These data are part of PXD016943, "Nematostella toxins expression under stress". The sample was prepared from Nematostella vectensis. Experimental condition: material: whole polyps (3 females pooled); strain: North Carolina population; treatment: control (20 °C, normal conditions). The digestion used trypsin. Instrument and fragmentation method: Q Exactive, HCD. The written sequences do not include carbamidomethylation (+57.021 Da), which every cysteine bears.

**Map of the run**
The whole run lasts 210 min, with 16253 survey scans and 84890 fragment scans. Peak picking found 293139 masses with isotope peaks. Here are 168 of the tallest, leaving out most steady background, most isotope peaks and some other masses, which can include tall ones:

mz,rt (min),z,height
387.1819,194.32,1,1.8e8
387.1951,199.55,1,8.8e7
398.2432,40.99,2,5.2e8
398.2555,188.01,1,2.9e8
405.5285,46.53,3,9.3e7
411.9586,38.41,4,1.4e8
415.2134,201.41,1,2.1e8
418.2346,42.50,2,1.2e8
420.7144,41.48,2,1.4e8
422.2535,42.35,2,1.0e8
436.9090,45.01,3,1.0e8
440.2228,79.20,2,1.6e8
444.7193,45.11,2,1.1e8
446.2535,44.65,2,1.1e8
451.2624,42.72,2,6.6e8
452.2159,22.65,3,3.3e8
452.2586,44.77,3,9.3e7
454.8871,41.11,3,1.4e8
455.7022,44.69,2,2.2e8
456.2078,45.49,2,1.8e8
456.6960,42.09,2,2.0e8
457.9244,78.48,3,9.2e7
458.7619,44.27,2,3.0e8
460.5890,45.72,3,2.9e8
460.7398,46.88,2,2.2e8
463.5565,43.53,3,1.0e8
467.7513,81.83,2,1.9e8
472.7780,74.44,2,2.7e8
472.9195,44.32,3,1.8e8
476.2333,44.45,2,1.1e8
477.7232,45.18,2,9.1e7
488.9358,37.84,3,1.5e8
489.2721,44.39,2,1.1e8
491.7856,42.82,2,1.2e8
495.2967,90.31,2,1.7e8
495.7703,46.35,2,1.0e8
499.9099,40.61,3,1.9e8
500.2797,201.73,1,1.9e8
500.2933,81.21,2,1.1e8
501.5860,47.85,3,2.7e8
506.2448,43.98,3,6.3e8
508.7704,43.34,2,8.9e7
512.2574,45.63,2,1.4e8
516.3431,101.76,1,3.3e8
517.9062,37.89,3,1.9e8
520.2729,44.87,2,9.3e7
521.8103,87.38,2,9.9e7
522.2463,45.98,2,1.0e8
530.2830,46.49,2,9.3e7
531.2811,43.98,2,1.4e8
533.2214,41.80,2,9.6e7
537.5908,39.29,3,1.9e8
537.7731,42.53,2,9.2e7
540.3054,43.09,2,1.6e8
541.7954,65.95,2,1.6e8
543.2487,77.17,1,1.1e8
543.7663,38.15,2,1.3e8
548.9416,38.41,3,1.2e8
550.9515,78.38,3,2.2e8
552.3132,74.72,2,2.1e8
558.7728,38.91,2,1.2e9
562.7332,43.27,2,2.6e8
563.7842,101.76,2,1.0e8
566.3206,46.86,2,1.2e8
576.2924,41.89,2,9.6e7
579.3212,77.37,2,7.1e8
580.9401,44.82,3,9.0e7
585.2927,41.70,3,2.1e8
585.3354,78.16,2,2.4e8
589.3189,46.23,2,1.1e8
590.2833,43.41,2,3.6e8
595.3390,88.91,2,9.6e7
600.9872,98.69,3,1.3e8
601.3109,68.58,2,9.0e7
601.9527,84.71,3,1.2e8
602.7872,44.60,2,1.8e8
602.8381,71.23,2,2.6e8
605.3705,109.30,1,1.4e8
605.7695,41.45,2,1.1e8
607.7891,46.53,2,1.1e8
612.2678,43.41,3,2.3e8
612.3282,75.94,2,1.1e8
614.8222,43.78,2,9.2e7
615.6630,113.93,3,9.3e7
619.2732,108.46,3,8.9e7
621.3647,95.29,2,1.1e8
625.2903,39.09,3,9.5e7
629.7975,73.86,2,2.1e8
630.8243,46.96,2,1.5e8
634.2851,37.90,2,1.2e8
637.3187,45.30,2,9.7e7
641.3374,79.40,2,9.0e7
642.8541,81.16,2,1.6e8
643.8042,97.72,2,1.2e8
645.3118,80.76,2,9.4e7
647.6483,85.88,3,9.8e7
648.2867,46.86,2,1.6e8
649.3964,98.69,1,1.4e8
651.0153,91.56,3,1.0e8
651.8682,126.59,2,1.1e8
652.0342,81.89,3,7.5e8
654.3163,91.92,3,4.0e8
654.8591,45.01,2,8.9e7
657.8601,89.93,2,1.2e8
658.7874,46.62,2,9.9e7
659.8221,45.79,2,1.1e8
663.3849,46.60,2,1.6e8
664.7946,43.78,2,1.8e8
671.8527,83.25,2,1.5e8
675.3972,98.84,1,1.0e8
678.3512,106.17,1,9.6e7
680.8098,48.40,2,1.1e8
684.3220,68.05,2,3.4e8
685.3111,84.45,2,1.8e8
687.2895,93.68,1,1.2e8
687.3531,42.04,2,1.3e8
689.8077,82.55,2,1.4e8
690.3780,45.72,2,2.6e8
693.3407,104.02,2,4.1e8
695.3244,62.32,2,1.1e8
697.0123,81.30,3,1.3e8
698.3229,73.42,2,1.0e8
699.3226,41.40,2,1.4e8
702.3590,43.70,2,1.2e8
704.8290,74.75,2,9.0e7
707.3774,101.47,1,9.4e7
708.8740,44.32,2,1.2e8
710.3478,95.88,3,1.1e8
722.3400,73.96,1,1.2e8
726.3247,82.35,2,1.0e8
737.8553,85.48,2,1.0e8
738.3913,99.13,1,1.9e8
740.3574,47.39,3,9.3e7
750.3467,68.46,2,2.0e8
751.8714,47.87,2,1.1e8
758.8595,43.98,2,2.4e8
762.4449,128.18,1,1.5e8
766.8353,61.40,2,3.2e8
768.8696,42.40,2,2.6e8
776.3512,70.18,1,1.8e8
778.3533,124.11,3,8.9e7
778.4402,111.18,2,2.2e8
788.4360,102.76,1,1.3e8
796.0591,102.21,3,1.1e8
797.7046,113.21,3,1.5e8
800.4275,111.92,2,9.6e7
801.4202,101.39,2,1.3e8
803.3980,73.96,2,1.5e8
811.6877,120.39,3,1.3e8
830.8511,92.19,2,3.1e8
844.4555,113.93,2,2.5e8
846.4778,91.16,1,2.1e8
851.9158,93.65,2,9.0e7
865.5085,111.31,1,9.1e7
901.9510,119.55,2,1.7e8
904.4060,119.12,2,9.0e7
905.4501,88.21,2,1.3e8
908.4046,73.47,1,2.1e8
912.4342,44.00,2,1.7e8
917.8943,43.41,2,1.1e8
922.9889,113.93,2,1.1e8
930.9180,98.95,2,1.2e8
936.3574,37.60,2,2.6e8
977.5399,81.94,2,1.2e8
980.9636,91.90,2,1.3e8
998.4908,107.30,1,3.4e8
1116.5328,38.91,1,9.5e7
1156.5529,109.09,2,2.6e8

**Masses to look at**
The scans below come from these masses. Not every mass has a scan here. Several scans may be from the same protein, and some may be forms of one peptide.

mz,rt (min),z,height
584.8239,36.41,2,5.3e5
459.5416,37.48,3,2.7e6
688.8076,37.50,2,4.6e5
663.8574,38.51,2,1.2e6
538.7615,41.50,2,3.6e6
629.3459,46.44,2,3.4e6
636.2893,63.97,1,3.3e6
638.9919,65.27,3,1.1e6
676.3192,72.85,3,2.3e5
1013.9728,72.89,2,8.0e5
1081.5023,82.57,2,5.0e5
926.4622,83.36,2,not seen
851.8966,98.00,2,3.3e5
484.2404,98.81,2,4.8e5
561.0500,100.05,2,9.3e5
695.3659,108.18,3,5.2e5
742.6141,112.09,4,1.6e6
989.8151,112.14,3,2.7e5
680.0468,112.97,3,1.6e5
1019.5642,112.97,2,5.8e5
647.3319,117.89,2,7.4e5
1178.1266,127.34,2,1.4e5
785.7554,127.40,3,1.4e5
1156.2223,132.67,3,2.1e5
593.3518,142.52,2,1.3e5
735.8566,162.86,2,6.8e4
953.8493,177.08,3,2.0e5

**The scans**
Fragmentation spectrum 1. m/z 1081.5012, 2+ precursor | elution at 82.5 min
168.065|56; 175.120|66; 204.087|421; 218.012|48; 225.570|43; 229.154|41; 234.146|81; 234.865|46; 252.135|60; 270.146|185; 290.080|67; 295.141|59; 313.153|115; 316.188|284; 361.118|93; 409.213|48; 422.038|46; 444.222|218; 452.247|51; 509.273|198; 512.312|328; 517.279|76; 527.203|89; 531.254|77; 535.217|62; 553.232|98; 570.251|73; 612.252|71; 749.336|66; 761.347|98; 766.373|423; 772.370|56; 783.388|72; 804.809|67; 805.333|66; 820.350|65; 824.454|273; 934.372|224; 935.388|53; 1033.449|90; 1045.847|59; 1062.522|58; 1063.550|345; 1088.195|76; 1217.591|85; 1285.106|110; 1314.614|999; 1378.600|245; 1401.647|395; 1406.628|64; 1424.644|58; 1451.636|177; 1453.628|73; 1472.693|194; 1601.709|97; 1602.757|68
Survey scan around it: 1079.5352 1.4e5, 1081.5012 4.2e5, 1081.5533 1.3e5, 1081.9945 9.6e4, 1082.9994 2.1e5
Peptide call: VTSLCEASPALVENCSPGDR
P(correct): 99%
Source protein: Microtubule-actin cross-linking factor 1 (NEMVEDRAFT_v1g189121, A7SF35)
What each peak is: 175.120 y1 | 444.222 y4 | 531.254 y5 | 805.333 y7 | 934.372 y8 | 1033.449 y9 | 1314.614 y12 | 1401.647 y13 | 1472.693 y14 | 761.347 b7 | 270.146 b3-H2O | 361.118 internal-CEA

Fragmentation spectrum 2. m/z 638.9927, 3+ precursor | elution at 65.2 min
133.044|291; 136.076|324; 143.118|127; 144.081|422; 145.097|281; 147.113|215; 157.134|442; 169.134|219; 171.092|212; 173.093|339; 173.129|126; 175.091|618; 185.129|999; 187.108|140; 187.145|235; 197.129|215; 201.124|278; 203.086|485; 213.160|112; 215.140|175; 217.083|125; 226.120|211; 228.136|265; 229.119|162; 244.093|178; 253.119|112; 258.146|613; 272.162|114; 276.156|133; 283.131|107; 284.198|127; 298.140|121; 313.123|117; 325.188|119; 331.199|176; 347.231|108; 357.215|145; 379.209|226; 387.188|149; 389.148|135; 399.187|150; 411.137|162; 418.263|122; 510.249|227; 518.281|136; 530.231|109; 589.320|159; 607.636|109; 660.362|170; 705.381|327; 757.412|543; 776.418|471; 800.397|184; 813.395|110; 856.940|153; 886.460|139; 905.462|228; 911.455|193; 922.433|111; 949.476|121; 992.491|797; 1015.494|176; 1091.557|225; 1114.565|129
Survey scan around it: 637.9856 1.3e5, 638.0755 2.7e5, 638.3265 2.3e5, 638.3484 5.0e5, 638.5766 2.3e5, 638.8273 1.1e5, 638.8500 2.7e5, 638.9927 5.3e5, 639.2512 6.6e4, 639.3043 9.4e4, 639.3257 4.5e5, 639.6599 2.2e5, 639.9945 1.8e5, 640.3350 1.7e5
Peptide call: AMINENKVEEPAALEEK
P(correct): 99%
Source protein: Microtubule-actin cross-linking factor 1 (NEMVEDRAFT_v1g189121, A7SF35)
What each peak is: 147.113 y1 | 276.156 y2 | 518.281 y4 | 589.320 y5 | 660.362 y6 | 757.412 y7 | 379.209 y7 2+ | 886.460 y8 | 1015.494 y9 | 1114.565 y10 | 800.397 y14 2+ | 856.940 y15 2+ | 203.086 b2 | 258.146 y2-H2O | 387.188 y3-H2O | 175.091 a2 | 298.140 internal-EPA | 357.215 internal-KVE

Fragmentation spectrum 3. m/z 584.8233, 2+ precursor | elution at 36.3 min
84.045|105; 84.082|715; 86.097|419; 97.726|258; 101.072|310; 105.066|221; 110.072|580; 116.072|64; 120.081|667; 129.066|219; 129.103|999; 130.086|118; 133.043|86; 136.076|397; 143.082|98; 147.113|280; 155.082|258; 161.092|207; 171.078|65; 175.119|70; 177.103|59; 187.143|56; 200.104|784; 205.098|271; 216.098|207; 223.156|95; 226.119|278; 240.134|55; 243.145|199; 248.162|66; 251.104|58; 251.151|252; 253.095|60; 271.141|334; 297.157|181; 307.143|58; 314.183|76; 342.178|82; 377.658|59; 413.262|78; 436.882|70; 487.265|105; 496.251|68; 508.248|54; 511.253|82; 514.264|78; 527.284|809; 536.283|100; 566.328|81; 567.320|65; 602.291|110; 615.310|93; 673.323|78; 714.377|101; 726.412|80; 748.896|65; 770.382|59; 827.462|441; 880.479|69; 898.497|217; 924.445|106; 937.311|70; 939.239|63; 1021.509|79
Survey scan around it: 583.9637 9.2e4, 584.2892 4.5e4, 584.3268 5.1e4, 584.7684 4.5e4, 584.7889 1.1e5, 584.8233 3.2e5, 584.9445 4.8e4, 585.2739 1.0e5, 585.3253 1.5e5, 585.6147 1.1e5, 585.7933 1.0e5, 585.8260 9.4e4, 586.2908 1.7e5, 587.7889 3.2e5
Peptide call: AGAAATAKPPTAAA
P(correct): 99%
Source protein: Microtubule-actin cross-linking factor 1 (NEMVEDRAFT_v1g189121, A7SF35)
What each peak is: 161.092 y2 | 527.284 y6 | 726.412 y8 | 827.462 y9 | 898.497 y10 | 129.066 b2 | 200.104 b3 | 271.141 b4 | 342.178 b5 | 514.264 b7 | 143.082 y2-H2O | 496.251 b7-H2O | 101.072 a2 | 243.145 a4 | 314.183 a5 | 84.082 imm K-NH3

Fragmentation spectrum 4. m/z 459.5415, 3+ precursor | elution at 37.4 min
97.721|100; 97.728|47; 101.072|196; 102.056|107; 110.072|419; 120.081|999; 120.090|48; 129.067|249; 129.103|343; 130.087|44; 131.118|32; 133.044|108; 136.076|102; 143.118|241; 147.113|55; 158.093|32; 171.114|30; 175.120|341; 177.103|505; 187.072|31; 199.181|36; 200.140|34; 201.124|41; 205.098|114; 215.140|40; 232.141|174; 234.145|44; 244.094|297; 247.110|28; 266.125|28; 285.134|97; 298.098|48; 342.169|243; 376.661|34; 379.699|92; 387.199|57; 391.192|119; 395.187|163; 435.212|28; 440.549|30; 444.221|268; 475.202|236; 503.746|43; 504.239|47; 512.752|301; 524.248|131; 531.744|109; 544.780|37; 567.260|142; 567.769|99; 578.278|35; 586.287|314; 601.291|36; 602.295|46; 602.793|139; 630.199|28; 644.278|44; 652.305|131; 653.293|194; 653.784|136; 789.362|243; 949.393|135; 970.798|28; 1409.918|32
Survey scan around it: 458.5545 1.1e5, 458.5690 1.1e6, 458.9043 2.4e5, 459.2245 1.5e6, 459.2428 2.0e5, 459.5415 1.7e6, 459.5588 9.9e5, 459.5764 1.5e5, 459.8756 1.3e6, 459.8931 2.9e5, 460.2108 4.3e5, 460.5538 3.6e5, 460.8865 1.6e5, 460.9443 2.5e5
Peptide call: AGDALCHQYEGR
P(correct): 99%
Source protein: Uncharacterized protein (NEMVEDRAFT_v1g245328, A7SHL9)
What each peak is: 175.120 y1 | 232.141 y2 | 524.248 y4 | 652.305 y5 | 789.362 y6 | 395.187 y6 2+ | 949.393 y7 | 475.202 y7 2+ | 531.744 y8 2+ | 567.260 y9 2+ | 653.293 y11 2+ | 129.067 b2 | 244.094 b3 | 158.093 y1-NH3 | 644.278 y11-H2O 2+ | 101.072 a2 | 102.056 imm E | 110.072 imm H | 133.044 imm C(cam) | 136.076 imm Y

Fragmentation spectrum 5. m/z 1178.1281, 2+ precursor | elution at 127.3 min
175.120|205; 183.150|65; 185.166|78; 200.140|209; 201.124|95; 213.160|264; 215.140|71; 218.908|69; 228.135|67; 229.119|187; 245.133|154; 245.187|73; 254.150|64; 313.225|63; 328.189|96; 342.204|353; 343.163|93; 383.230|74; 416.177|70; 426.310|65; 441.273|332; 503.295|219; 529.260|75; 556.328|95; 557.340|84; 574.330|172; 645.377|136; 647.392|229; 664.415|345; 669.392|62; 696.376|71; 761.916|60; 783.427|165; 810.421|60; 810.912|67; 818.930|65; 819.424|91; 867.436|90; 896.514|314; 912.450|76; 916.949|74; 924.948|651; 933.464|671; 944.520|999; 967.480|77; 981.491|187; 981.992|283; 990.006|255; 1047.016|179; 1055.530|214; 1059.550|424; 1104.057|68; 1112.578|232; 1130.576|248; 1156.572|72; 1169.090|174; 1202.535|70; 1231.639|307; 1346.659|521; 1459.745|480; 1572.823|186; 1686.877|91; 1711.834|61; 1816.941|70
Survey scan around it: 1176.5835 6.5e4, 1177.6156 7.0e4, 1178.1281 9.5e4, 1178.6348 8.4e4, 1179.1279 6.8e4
Peptide call: IVEVVENLIDTADPTTAASLQR
P(correct): 99%
Source protein: Microtubule-actin cross-linking factor 1 (NEMVEDRAFT_v1g189121, A7SF35)
What each peak is: 175.120 y1 | 503.295 y4 | 574.330 y5 | 645.377 y6 | 944.520 y9 | 1059.550 y10 | 1130.576 y11 | 1231.639 y12 | 1346.659 y13 | 1459.745 y14 | 1572.823 y15 | 1686.877 y16 | 213.160 b2 | 342.204 b3 | 441.273 b4 | 669.392 b6 | 783.427 b7 | 896.514 b8 | 556.328 y5-H2O | 1112.578 y11-H2O | 185.166 a2 | 200.140 internal-NL-CO | 201.124 internal-SL | 228.135 internal-NL | 229.119 internal-VE | 328.189 internal-VEV | 343.163 internal-VEN | 529.260 internal-PTTAAS

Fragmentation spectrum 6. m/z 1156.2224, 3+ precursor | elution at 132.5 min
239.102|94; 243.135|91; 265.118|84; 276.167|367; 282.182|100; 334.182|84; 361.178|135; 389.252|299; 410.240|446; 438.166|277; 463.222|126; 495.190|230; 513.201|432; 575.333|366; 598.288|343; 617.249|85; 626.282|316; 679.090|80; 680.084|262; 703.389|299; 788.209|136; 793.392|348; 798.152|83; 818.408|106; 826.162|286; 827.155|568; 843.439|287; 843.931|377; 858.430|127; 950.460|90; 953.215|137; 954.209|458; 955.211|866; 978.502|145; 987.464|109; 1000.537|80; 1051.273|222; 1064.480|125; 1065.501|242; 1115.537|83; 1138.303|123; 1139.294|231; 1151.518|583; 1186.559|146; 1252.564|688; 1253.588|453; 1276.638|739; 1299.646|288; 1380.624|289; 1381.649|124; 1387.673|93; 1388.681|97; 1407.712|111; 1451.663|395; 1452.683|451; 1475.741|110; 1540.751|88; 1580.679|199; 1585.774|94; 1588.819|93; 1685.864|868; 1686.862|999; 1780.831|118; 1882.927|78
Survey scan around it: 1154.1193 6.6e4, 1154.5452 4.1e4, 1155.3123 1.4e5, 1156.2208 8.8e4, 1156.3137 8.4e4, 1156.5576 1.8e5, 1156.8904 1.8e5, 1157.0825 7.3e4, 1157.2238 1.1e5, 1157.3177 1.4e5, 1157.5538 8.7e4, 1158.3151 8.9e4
Peptide call: AAEESEKLEQALTNATSLEAQTSDMDQWLTR
P(correct): 99%
Source protein: Microtubule-actin cross-linking factor 1 (NEMVEDRAFT_v1g189121, A7SF35)
What each peak is: 276.167 y2 | 389.252 y3 | 575.333 y4 | 703.389 y5 | 1064.480 y8 | 1151.518 y9 | 1252.564 y10 | 1380.624 y11 | 1451.663 y12 | 1780.831 y15 | 617.249 b6 | 858.430 b8 | 987.464 b9 | 1186.559 b11 | 1299.646 b12 | 1585.774 b15 | 793.392 b15 2+

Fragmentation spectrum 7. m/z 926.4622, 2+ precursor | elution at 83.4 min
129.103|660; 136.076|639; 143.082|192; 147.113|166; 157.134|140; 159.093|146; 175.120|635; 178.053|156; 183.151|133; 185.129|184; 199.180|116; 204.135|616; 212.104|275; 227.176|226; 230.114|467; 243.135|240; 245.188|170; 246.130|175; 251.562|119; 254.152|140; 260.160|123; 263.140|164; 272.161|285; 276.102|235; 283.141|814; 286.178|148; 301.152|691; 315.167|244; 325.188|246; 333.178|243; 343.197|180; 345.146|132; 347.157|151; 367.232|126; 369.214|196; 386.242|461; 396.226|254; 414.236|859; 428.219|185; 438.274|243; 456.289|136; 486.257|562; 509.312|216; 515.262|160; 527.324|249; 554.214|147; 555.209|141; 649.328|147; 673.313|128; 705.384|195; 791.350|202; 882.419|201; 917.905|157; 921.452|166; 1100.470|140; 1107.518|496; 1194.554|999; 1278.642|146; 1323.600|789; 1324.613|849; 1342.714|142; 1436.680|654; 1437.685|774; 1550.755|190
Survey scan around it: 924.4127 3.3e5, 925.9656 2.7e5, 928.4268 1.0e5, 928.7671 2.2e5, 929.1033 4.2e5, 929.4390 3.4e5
Peptide call: AASALLESGETDSTALEGK selected as M+2
P(correct): 99%
Source protein: Microtubule-actin cross-linking factor 1 (NEMVEDRAFT_v1g189121, A7SF35)
What each peak is: 147.113 y1 | 204.135 y2 | 333.178 y3 | 705.384 y7 | 921.452 y9 | 1107.518 y11 | 1194.554 y12 | 1323.600 y13 | 1436.680 y14 | 143.082 b2 | 230.114 b3 | 301.152 b4 | 414.236 b5 | 527.324 b6 | 129.103 y1-H2O | 315.167 y3-H2O | 212.104 b3-H2O | 283.141 b4-H2O | 396.226 b5-H2O | 509.312 b6-H2O | 386.242 a5 | 157.134 internal-AL-CO | 185.129 internal-AL | 199.180 internal-LL-CO | 227.176 internal-LL | 243.135 internal-LE | 254.152 internal-SAL-H2O | 272.161 internal-SAL | 286.178 internal-TAL | 343.197 internal-ASAL | 1324.613 y13 isotope | 1437.685 y14 isotope

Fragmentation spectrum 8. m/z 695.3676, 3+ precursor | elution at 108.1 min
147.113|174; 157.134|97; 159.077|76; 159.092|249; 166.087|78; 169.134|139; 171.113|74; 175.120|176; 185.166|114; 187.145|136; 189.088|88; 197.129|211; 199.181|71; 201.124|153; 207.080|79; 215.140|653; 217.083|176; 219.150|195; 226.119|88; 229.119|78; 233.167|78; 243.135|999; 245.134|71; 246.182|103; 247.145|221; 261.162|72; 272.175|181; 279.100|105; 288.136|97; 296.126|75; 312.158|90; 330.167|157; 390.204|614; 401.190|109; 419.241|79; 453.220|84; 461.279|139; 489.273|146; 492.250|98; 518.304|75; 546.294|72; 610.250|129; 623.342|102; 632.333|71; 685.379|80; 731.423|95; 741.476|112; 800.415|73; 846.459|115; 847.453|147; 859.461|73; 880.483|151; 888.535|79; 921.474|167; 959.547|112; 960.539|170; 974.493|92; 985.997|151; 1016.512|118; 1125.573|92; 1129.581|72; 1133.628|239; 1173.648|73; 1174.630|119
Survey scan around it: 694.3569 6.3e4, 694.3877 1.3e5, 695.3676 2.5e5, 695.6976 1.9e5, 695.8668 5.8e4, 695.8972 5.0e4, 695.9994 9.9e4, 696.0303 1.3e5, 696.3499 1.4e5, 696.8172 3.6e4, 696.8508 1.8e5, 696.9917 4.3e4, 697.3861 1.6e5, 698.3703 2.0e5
Peptide call: IEDDLEHVGPVSAVYDVVK
P(correct): 90%
Source protein: Microtubule-actin cross-linking factor 1 (NEMVEDRAFT_v1g189121, A7SF35)
What each peak is: 147.113 y1 | 246.182 y2 | 623.342 y5 | 880.483 y8 | 1133.628 y11 | 685.379 y13 2+ | 921.474 y17 2+ | 985.997 y18 2+ | 243.135 b2 | 215.140 a2 | 330.167 a3

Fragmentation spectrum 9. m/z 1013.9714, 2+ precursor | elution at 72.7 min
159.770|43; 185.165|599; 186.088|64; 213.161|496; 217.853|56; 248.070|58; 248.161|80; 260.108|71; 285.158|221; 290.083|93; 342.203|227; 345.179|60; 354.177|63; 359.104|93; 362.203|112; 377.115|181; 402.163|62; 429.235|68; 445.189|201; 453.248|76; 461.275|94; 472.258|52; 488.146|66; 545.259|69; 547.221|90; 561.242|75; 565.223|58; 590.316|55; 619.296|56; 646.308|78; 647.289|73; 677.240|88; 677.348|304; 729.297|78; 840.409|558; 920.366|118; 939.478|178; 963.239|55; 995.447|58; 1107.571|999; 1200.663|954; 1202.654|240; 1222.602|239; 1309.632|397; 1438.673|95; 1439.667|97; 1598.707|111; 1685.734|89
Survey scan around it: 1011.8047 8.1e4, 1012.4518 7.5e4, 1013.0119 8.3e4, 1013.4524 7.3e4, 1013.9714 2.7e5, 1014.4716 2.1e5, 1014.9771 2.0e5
Peptide call: LVESCESDPAVYSEVNTK
P(correct): 99%
Source protein: Microtubule-actin cross-linking factor 1 (NEMVEDRAFT_v1g189121, A7SF35)
What each peak is: 248.161 y2 | 362.203 y3 | 461.275 y4 | 590.316 y5 | 677.348 y6 | 840.409 y7 | 939.478 y8 | 1107.571 y10 | 1222.602 y11 | 1309.632 y12 | 1438.673 y13 | 1598.707 y14 | 1685.734 y15 | 213.161 b2 | 342.203 b3 | 429.235 b4 | 920.366 b8 | 345.179 y3-NH3 | 646.308 y12-H2O 2+ | 185.165 a2 | 248.070 internal-SC | 290.083 internal-CE | 359.104 internal-ESC-H2O | 377.115 internal-ESC | 1439.667 y13 isotope

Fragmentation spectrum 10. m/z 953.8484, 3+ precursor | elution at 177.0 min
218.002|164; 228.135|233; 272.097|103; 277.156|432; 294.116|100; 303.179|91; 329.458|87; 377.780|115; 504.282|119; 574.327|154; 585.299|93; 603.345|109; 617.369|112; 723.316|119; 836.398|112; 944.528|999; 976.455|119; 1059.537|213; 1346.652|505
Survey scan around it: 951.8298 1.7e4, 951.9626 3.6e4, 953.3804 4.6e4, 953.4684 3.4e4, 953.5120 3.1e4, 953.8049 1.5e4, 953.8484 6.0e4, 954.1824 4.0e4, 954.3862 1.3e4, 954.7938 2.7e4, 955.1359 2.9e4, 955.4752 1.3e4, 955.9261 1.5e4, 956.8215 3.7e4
Peptide call: IYVQIVEVVENLIDTADPTTAASLQR selected as M+1
P(correct): 70%
Runners-up: IYVQIVEVVEN(deam)LIDTADPTTAASLQR (prob. 20%)
Either deamidation, or the instrument picked a heavier isotope.
Source protein: Microtubule-actin cross-linking factor 1 (NEMVEDRAFT_v1g189121, A7SF35)
What each peak is (first sequence): 303.179 y2 | 574.327 y5 | 1059.537 y10 | 1346.652 y13 | 277.156 b2 | 504.282 b4 | 617.369 b5 | 944.528 b8 | 228.135 internal-VQ

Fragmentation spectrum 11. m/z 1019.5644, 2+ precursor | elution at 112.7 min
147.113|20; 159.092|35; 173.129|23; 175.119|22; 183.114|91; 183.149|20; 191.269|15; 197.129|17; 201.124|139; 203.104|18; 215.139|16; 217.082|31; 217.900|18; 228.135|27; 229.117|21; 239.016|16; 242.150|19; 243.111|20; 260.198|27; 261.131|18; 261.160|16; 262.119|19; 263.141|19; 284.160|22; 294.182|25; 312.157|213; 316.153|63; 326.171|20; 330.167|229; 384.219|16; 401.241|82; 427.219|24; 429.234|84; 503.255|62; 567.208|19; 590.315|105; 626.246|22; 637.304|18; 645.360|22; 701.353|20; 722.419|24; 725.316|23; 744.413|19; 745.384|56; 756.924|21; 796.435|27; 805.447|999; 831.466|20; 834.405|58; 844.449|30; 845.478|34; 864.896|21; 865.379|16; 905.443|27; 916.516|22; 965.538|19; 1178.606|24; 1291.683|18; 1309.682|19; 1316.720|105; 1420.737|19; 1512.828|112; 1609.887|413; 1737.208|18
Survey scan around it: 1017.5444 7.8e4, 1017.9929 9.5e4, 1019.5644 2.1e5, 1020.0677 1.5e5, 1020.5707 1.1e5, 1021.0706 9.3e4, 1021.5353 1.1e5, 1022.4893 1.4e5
Peptide call: LSEVPPVGTELATVQEQLK
P(correct): 99%
Source protein: Microtubule-actin cross-linking factor 1 (NEMVEDRAFT_v1g189121, A7SF35)
What each peak is: 147.113 y1 | 260.198 y2 | 645.360 y5 | 845.478 y7 | 916.516 y8 | 1316.720 y12 | 1512.828 y14 | 756.924 y14 2+ | 1609.887 y15 | 805.447 y15 2+ | 201.124 b2 | 330.167 b3 | 429.234 b4 | 722.419 b7 | 796.435 y15-H2O 2+ | 183.114 b2-H2O | 312.157 b3-H2O | 173.129 a2 | 401.241 a4 | 197.129 internal-VP | 217.082 internal-SE | 228.135 internal-VQ | 242.150 internal-QL | 294.182 internal-VPP | 316.153 internal-SEV | 326.171 internal-EVP

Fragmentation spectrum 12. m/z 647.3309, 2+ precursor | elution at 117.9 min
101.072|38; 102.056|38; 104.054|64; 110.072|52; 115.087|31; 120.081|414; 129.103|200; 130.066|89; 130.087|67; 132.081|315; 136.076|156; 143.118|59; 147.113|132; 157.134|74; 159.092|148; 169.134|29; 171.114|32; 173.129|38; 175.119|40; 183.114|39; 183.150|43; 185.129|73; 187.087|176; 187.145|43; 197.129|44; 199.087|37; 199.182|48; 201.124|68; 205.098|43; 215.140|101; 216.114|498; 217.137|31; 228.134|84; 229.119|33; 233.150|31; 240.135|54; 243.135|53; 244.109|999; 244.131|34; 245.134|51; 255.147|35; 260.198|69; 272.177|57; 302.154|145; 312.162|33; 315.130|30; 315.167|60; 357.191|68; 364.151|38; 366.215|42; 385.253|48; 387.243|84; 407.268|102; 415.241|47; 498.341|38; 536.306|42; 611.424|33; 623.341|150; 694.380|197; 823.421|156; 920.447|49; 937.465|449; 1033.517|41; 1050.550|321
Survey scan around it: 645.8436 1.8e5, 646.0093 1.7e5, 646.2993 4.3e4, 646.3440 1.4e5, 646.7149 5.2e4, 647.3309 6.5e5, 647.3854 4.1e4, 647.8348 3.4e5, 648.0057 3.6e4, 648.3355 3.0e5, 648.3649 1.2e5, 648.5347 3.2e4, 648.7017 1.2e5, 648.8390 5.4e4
Peptide call: GWLNEASEFLK
P(correct): 99%
Source protein: Microtubule-actin cross-linking factor 1 (NEMVEDRAFT_v1g189121, A7SF35)
What each peak is: 147.113 y1 | 260.198 y2 | 407.268 y3 | 536.306 y4 | 623.341 y5 | 694.380 y6 | 823.421 y7 | 937.465 y8 | 1050.550 y9 | 244.109 b2 | 357.191 b3 | 129.103 y1-H2O | 130.087 y1-NH3 | 920.447 y8-NH3 | 1033.517 y9-NH3 | 216.114 a2 | 228.134 internal-LN | 315.130 internal-NEA | 364.151 internal-SEF | 102.056 imm E | 120.081 imm F | 159.092 imm W

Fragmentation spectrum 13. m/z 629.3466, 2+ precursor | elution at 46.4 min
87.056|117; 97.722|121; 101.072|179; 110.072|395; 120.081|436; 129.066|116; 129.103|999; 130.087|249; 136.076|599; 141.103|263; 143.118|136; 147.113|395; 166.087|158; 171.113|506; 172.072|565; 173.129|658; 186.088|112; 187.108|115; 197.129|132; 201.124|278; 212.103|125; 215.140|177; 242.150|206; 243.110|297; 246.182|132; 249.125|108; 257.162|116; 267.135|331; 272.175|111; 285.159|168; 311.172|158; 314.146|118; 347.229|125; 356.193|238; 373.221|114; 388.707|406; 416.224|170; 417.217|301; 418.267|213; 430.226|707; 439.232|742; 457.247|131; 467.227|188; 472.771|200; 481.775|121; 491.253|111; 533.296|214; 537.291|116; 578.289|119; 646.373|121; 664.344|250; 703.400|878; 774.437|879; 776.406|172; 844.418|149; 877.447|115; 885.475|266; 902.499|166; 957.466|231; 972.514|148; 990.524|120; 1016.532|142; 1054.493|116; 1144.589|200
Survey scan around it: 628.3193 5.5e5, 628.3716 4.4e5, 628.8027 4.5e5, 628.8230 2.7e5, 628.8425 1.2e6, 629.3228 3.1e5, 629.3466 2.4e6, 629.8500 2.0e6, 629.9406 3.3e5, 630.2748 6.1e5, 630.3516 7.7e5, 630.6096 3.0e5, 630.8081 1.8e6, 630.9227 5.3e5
Peptide call: LGANQAGLDATVK
P(correct): 99%
Source protein: Microtubule-actin cross-linking factor 1 (NEMVEDRAFT_v1g189121, A7SF35)
What each peak is: 147.113 y1 | 246.182 y2 | 347.229 y3 | 418.267 y4 | 533.296 y5 | 646.373 y6 | 703.400 y7 | 774.437 y8 | 902.499 y9 | 1016.532 y10 | 1144.589 y12 | 171.113 b2 | 242.150 b3 | 356.193 b4 | 129.103 y1-H2O | 130.087 y1-NH3 | 885.475 y9-NH3 | 467.227 b5-NH3 | 143.118 a2 | 243.110 internal-GAN | 314.146 internal-ANQ | 87.056 imm N | 101.072 imm Q

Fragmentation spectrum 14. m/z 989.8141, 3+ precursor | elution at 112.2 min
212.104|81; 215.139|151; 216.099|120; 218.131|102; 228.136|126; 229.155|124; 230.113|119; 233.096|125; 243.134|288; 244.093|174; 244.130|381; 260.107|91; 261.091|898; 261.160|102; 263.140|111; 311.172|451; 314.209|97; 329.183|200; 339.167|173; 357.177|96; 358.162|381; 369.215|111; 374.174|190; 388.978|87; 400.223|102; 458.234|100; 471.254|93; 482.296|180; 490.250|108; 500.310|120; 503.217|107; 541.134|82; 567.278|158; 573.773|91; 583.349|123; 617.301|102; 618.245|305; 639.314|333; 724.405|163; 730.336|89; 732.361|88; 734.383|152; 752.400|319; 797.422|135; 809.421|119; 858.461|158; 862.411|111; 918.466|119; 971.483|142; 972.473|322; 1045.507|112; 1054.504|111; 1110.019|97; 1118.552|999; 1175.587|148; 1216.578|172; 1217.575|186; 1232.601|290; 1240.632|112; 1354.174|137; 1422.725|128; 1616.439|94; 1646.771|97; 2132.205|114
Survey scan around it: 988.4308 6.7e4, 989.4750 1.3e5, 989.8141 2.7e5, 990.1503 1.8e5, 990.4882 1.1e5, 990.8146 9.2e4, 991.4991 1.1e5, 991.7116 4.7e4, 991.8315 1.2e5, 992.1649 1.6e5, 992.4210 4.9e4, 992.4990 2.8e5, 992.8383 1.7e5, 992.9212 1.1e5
Peptide call: MELEDLPSADLEALAEQQADHDELRK selected as M+1
P(correct): 60%
Source protein: Microtubule-actin cross-linking factor 1 (NEMVEDRAFT_v1g189121, A7SF35), if the peptide is right
What each peak is: 797.422 y6 | 1118.552 y20 2+ | 1232.601 y22 2+ | 261.091 b2 | 374.174 b3 | 503.217 b4 | 618.245 b5 | 233.096 a2 | 358.162 internal-LED | 369.215 internal-LPSA

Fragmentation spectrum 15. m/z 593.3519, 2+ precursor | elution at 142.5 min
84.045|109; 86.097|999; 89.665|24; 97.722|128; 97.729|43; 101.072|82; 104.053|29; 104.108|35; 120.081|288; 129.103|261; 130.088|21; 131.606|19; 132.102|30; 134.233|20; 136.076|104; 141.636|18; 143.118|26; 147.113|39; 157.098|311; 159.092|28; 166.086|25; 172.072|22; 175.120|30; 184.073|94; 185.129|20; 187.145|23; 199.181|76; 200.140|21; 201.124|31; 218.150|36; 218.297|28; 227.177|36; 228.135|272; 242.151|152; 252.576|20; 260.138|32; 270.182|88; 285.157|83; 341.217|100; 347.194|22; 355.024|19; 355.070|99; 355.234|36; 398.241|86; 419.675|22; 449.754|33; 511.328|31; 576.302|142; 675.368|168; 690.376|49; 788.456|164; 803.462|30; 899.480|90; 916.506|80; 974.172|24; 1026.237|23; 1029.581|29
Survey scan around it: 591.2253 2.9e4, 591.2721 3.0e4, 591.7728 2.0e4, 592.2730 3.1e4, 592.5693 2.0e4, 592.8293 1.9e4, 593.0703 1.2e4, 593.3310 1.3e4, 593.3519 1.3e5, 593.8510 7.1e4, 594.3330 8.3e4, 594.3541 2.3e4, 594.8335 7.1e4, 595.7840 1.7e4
Peptide call: (carb)-LLQLVTQEAK
P(correct): 90%
Source protein: Uncharacterized protein (NEMVEDRAFT_v1g245328, A7SHL9)
What each peak is: 147.113 y1 | 218.150 y2 | 347.194 y3 | 576.302 y5 | 675.368 y6 | 788.456 y7 | 916.506 y8 | 157.098 b1 | 270.182 b2 | 398.241 b3 | 511.328 b4 | 130.088 y1-NH3 | 200.140 y2-H2O | 201.124 y2-NH3 | 899.480 y8-NH3 | 449.754 y8-H2O 2+ | 129.103 a1 | 242.151 internal-LQ | 341.217 internal-QLV | 355.234 internal-LQL | 84.045 imm E-H2O | 86.097 imm L/I | 101.072 imm Q

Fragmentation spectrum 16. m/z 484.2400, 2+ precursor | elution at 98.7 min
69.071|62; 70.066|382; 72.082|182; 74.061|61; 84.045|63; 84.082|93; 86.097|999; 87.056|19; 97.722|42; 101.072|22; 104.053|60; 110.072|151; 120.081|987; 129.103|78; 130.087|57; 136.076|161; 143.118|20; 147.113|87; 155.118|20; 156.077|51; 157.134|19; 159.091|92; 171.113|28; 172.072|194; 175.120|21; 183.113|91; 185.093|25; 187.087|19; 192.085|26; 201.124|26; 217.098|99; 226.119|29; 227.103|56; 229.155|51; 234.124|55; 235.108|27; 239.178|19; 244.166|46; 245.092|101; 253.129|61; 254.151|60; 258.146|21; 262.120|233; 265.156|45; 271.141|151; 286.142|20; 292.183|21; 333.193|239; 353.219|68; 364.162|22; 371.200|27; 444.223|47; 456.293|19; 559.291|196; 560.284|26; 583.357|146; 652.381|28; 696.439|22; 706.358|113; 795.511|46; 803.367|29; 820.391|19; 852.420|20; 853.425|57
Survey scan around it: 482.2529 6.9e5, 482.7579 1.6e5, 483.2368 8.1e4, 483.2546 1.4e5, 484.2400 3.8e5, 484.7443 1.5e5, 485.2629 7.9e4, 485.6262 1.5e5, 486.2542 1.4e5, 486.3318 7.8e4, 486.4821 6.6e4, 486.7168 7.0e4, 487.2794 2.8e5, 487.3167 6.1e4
Peptide call: FNFPEWK
P(correct): 95%
Source protein: Microtubule-actin cross-linking factor 1 (NEMVEDRAFT_v1g189121, A7SF35)
What each peak is: 147.113 y1 | 333.193 y2 | 559.291 y4 | 706.358 y5 | 262.120 b2 | 129.103 y1-H2O | 130.087 y1-NH3 | 444.223 y3-H2O | 271.141 y4-H2O 2+ | 245.092 b2-NH3 | 234.124 a2 | 227.103 internal-PE | 70.066 imm P | 84.045 imm E-H2O | 84.082 imm K-NH3 | 87.056 imm N | 120.081 imm F | 159.091 imm W

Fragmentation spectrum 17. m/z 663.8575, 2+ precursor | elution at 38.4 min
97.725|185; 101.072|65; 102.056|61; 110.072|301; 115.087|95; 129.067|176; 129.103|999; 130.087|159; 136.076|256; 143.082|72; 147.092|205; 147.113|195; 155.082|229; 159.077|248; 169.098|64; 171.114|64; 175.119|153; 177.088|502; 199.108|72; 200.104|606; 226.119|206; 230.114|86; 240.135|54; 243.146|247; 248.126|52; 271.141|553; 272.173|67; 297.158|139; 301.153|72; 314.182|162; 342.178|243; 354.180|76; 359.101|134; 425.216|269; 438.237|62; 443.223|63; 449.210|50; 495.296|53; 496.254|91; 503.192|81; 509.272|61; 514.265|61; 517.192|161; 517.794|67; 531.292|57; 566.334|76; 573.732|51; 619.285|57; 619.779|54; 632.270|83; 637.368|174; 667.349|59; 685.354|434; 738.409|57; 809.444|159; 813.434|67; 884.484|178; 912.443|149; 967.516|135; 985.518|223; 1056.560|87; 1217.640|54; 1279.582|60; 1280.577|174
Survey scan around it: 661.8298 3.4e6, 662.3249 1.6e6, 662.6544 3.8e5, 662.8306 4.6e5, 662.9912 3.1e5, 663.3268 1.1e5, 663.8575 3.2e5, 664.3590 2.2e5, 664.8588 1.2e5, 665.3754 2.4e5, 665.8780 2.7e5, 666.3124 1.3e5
Compared with scan 3, this peptide measures about 158.07 Da heavier. Shared peaks include that scan's b2, b3, b4, b5 and b7. Shifted by that mass: that scan's y6 to 685.354 (y8 here), y8 to 884.484 (y10 here), y9 to 985.518 (y11 here), y10 to 1056.560 (y12 here).
Peptide call: AGAAATAKPPTAAASA
P(correct): 99%
Source protein: Microtubule-actin cross-linking factor 1 (NEMVEDRAFT_v1g189121, A7SF35)
What each peak is: 177.088 y2 | 248.126 y3 | 685.354 y8 | 884.484 y10 | 985.518 y11 | 1056.560 y12 | 129.067 b2 | 200.104 b3 | 271.141 b4 | 342.178 b5 | 443.223 b6 | 514.265 b7 | 159.077 y2-H2O | 230.114 y3-H2O | 301.153 y4-H2O | 667.349 y8-H2O | 967.516 y11-H2O | 425.216 b6-H2O | 496.254 b7-H2O | 531.292 b13-H2O 2+ | 101.072 a2 | 243.146 a4 | 314.182 a5 | 115.087 internal-AA-CO | 143.082 internal-AA | 171.114 internal-PT-CO | 199.108 internal-PT | 438.237 internal-PPTAA | 509.272 internal-PPTAAA

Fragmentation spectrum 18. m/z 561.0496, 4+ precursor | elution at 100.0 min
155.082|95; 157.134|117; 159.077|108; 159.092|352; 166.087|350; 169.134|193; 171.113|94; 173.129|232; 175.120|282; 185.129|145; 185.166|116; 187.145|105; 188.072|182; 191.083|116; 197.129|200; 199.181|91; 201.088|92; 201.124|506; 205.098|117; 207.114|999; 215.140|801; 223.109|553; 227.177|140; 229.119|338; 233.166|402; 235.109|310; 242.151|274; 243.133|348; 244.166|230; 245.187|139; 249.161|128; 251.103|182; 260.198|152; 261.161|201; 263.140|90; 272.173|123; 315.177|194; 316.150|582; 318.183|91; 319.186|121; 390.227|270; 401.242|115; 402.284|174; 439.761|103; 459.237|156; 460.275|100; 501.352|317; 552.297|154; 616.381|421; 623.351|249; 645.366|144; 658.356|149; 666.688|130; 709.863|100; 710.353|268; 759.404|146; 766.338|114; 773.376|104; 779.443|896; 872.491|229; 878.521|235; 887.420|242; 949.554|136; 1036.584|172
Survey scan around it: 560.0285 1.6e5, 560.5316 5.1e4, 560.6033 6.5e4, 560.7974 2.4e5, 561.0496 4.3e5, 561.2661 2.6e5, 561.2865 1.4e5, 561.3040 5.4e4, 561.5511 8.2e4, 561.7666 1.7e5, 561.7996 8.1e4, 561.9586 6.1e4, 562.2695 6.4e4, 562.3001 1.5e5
Peptide call: IEDDLEHVGPVSAVYDVVKR selected as M+1
P(correct): 99%
Source protein: Microtubule-actin cross-linking factor 1 (NEMVEDRAFT_v1g189121, A7SF35)
What each peak is: 175.120 y1 | 402.284 y3 | 501.352 y4 | 616.381 y5 | 779.443 y6 | 390.227 y6 2+ | 878.521 y7 | 439.761 y7 2+ | 949.554 y8 | 1036.584 y9 | 645.366 y12 2+ | 552.297 y15 3+ | 666.688 y18 3+ | 243.133 b2 | 215.140 a2

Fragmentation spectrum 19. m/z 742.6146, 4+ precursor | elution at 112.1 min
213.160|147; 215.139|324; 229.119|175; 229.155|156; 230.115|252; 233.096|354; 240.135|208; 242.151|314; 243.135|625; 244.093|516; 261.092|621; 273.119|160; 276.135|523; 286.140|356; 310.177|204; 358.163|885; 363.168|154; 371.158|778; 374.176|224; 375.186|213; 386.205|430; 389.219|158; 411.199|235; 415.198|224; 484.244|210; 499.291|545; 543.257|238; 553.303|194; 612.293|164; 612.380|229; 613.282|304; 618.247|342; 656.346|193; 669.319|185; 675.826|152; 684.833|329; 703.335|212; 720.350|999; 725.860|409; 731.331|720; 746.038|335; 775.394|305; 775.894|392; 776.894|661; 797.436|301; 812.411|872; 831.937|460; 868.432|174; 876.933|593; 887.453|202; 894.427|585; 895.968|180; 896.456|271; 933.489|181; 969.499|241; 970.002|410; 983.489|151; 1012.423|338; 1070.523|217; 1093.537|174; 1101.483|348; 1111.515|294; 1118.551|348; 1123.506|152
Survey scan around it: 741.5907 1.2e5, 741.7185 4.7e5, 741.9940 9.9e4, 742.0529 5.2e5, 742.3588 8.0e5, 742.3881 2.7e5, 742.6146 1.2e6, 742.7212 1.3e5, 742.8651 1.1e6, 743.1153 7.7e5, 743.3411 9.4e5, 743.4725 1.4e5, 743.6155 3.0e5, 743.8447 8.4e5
Peptide call: MELEDLPSADLEALAEQQADHDELRK selected as M+1
P(correct): 90%
Source protein: Microtubule-actin cross-linking factor 1 (NEMVEDRAFT_v1g189121, A7SF35)
What each peak is: 797.436 y6 | 983.489 y8 | 684.833 y11 2+ | 720.350 y12 2+ | 776.894 y13 2+ | 812.411 y14 2+ | 876.933 y15 2+ | 1118.551 y20 2+ | 746.038 y20 3+ | 261.092 b2 | 374.176 b3 | 618.247 b5 | 731.331 b6 | 1101.483 b10 | 1093.537 y9-H2O | 675.826 y11-H2O 2+ | 233.096 a2 | 703.335 a6 | 358.163 internal-LED | 371.158 internal-PSAD | 484.244 internal-PSADL | 613.282 internal-PSADLE

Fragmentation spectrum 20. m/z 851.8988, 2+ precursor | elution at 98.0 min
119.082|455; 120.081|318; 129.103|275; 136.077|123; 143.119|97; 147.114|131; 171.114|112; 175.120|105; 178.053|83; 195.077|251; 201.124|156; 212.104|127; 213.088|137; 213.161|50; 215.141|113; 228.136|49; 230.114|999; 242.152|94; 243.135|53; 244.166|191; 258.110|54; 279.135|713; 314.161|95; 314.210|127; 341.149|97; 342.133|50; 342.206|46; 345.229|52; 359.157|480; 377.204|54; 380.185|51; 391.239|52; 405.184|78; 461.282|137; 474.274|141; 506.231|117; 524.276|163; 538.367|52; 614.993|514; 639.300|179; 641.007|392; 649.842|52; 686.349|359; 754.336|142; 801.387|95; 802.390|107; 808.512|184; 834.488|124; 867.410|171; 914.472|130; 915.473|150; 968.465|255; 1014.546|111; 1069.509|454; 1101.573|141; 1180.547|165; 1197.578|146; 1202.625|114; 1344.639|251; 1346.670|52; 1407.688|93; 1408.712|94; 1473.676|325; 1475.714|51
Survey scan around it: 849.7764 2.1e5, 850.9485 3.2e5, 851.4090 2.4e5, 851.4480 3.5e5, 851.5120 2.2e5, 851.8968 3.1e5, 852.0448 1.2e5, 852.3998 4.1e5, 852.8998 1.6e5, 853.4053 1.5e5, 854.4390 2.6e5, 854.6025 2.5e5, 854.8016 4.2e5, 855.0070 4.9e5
Peptide call: TQEFQTTLDDFTEK
P(correct): 99%
Source protein: Microtubule-actin cross-linking factor 1 (NEMVEDRAFT_v1g189121, A7SF35)
What each peak is: 147.114 y1 | 377.204 y3 | 524.276 y4 | 639.300 y5 | 754.336 y6 | 867.410 y7 | 968.465 y8 | 1069.509 y9 | 1197.578 y10 | 1344.639 y11 | 1473.676 y12 | 230.114 b2 | 359.157 b3 | 506.231 b4 | 129.103 y1-H2O | 1180.547 y10-NH3 | 212.104 b2-H2O | 213.088 b2-NH3 | 341.149 b3-H2O | 342.133 b3-NH3 | 215.141 internal-TL | 258.110 internal-QE | 120.081 imm F

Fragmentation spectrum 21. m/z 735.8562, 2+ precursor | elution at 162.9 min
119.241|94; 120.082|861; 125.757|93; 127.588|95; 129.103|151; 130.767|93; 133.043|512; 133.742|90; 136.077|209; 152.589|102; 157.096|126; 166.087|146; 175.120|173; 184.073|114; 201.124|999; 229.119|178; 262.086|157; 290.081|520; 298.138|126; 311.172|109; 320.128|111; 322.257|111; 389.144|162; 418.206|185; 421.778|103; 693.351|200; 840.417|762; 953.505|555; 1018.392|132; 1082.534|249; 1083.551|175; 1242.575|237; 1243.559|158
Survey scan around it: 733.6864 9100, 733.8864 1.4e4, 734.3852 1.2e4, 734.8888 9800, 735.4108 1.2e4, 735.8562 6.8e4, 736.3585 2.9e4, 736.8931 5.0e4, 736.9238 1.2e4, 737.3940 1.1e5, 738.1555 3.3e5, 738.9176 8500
Peptide call: DICELFEEFLR
P(correct): 99%
Source protein: Uncharacterized protein (NEMVEDRAFT_v1g245328, A7SHL9)
What each peak is: 175.120 y1 | 693.351 y5 | 840.417 y6 | 953.505 y7 | 1082.534 y8 | 1242.575 y9 | 229.119 b2 | 389.144 b3 | 1018.392 b8-H2O | 201.124 a2 | 262.086 internal-CE-CO | 290.081 internal-CE | 120.082 imm F | 133.043 imm C(cam)

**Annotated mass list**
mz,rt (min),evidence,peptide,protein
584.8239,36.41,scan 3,AGAAATAKPPTAAA,Microtubule-actin cross-linking factor 1 (A7SF35)
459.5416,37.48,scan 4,AGDALCHQYEGR,Uncharacterized protein (A7SHL9)
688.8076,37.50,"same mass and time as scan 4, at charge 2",AGDALCHQYEGR,Uncharacterized protein (A7SHL9)
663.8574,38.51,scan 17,AGAAATAKPPTAAASA,Microtubule-actin cross-linking factor 1 (A7SF35)
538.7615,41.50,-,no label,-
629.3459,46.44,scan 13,LGANQAGLDATVK,Microtubule-actin cross-linking factor 1 (A7SF35)
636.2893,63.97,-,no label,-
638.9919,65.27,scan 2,AMINENKVEEPAALEEK,Microtubule-actin cross-linking factor 1 (A7SF35)
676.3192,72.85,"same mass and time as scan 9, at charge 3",LVESCESDPAVYSEVNTK,Microtubule-actin cross-linking factor 1 (A7SF35)
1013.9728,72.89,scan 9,LVESCESDPAVYSEVNTK,Microtubule-actin cross-linking factor 1 (A7SF35)
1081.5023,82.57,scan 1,VTSLCEASPALVENCSPGDR,Microtubule-actin cross-linking factor 1 (A7SF35)
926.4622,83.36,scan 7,AASALLESGETDSTALEGK selected as M+2,Microtubule-actin cross-linking factor 1 (A7SF35)
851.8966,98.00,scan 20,TQEFQTTLDDFTEK,Microtubule-actin cross-linking factor 1 (A7SF35)
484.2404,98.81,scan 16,FNFPEWK,Microtubule-actin cross-linking factor 1 (A7SF35)
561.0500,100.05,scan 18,IEDDLEHVGPVSAVYDVVKR selected as M+1,Microtubule-actin cross-linking factor 1 (A7SF35)
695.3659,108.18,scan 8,IEDDLEHVGPVSAVYDVVK,Microtubule-actin cross-linking factor 1 (A7SF35)
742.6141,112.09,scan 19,MELEDLPSADLEALAEQQADHDELRK selected as M+1,Microtubule-actin cross-linking factor 1 (A7SF35)
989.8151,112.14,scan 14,MELEDLPSADLEALAEQQADHDELRK selected as M+1 (uncertain),"Microtubule-actin cross-linking factor 1 (A7SF35), if the peptide is right"
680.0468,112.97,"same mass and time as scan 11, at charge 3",LSEVPPVGTELATVQEQLK,Microtubule-actin cross-linking factor 1 (A7SF35)
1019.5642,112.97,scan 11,LSEVPPVGTELATVQEQLK,Microtubule-actin cross-linking factor 1 (A7SF35)
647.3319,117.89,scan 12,GWLNEASEFLK,Microtubule-actin cross-linking factor 1 (A7SF35)
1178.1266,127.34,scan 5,IVEVVENLIDTADPTTAASLQR,Microtubule-actin cross-linking factor 1 (A7SF35)
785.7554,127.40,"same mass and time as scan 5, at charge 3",IVEVVENLIDTADPTTAASLQR,Microtubule-actin cross-linking factor 1 (A7SF35)
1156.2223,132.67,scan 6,AAEESEKLEQALTNATSLEAQTSDMDQWLTR,Microtubule-actin cross-linking factor 1 (A7SF35)
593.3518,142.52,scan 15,(carb)-LLQLVTQEAK,Uncharacterized protein (A7SHL9)
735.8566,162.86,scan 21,DICELFEEFLR,Uncharacterized protein (A7SHL9)
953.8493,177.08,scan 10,IYVQIVEVVENLIDTADPTTAASLQR selected as M+1 (uncertain),Microtubule-actin cross-linking factor 1 (A7SF35)

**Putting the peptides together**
- Scans 1, 2, 3, 5, 6, 7, 8, 9, 10, 11, 12, 13, 16, 17, 18, 19 and 20: 17 peptides of Microtubule-actin cross-linking factor 1 (NEMVEDRAFT_v1g189121, A7SF35). These scans cover residues 17-34, 63-76, 80-99, 194-219, 228-247, 303-321, 454-472, 513-523, 555-580, 596-626, 767-779, 892-908, 1191-1197 and 1544-1559 of its 1586 residues. Scan 14 may belong here too.
- Scans 4, 15 and 21: 3 peptides of Uncharacterized protein (NEMVEDRAFT_v1g245328, A7SHL9). These scans cover residues 34-44, 134-145 and 153-162 of its 237 residues.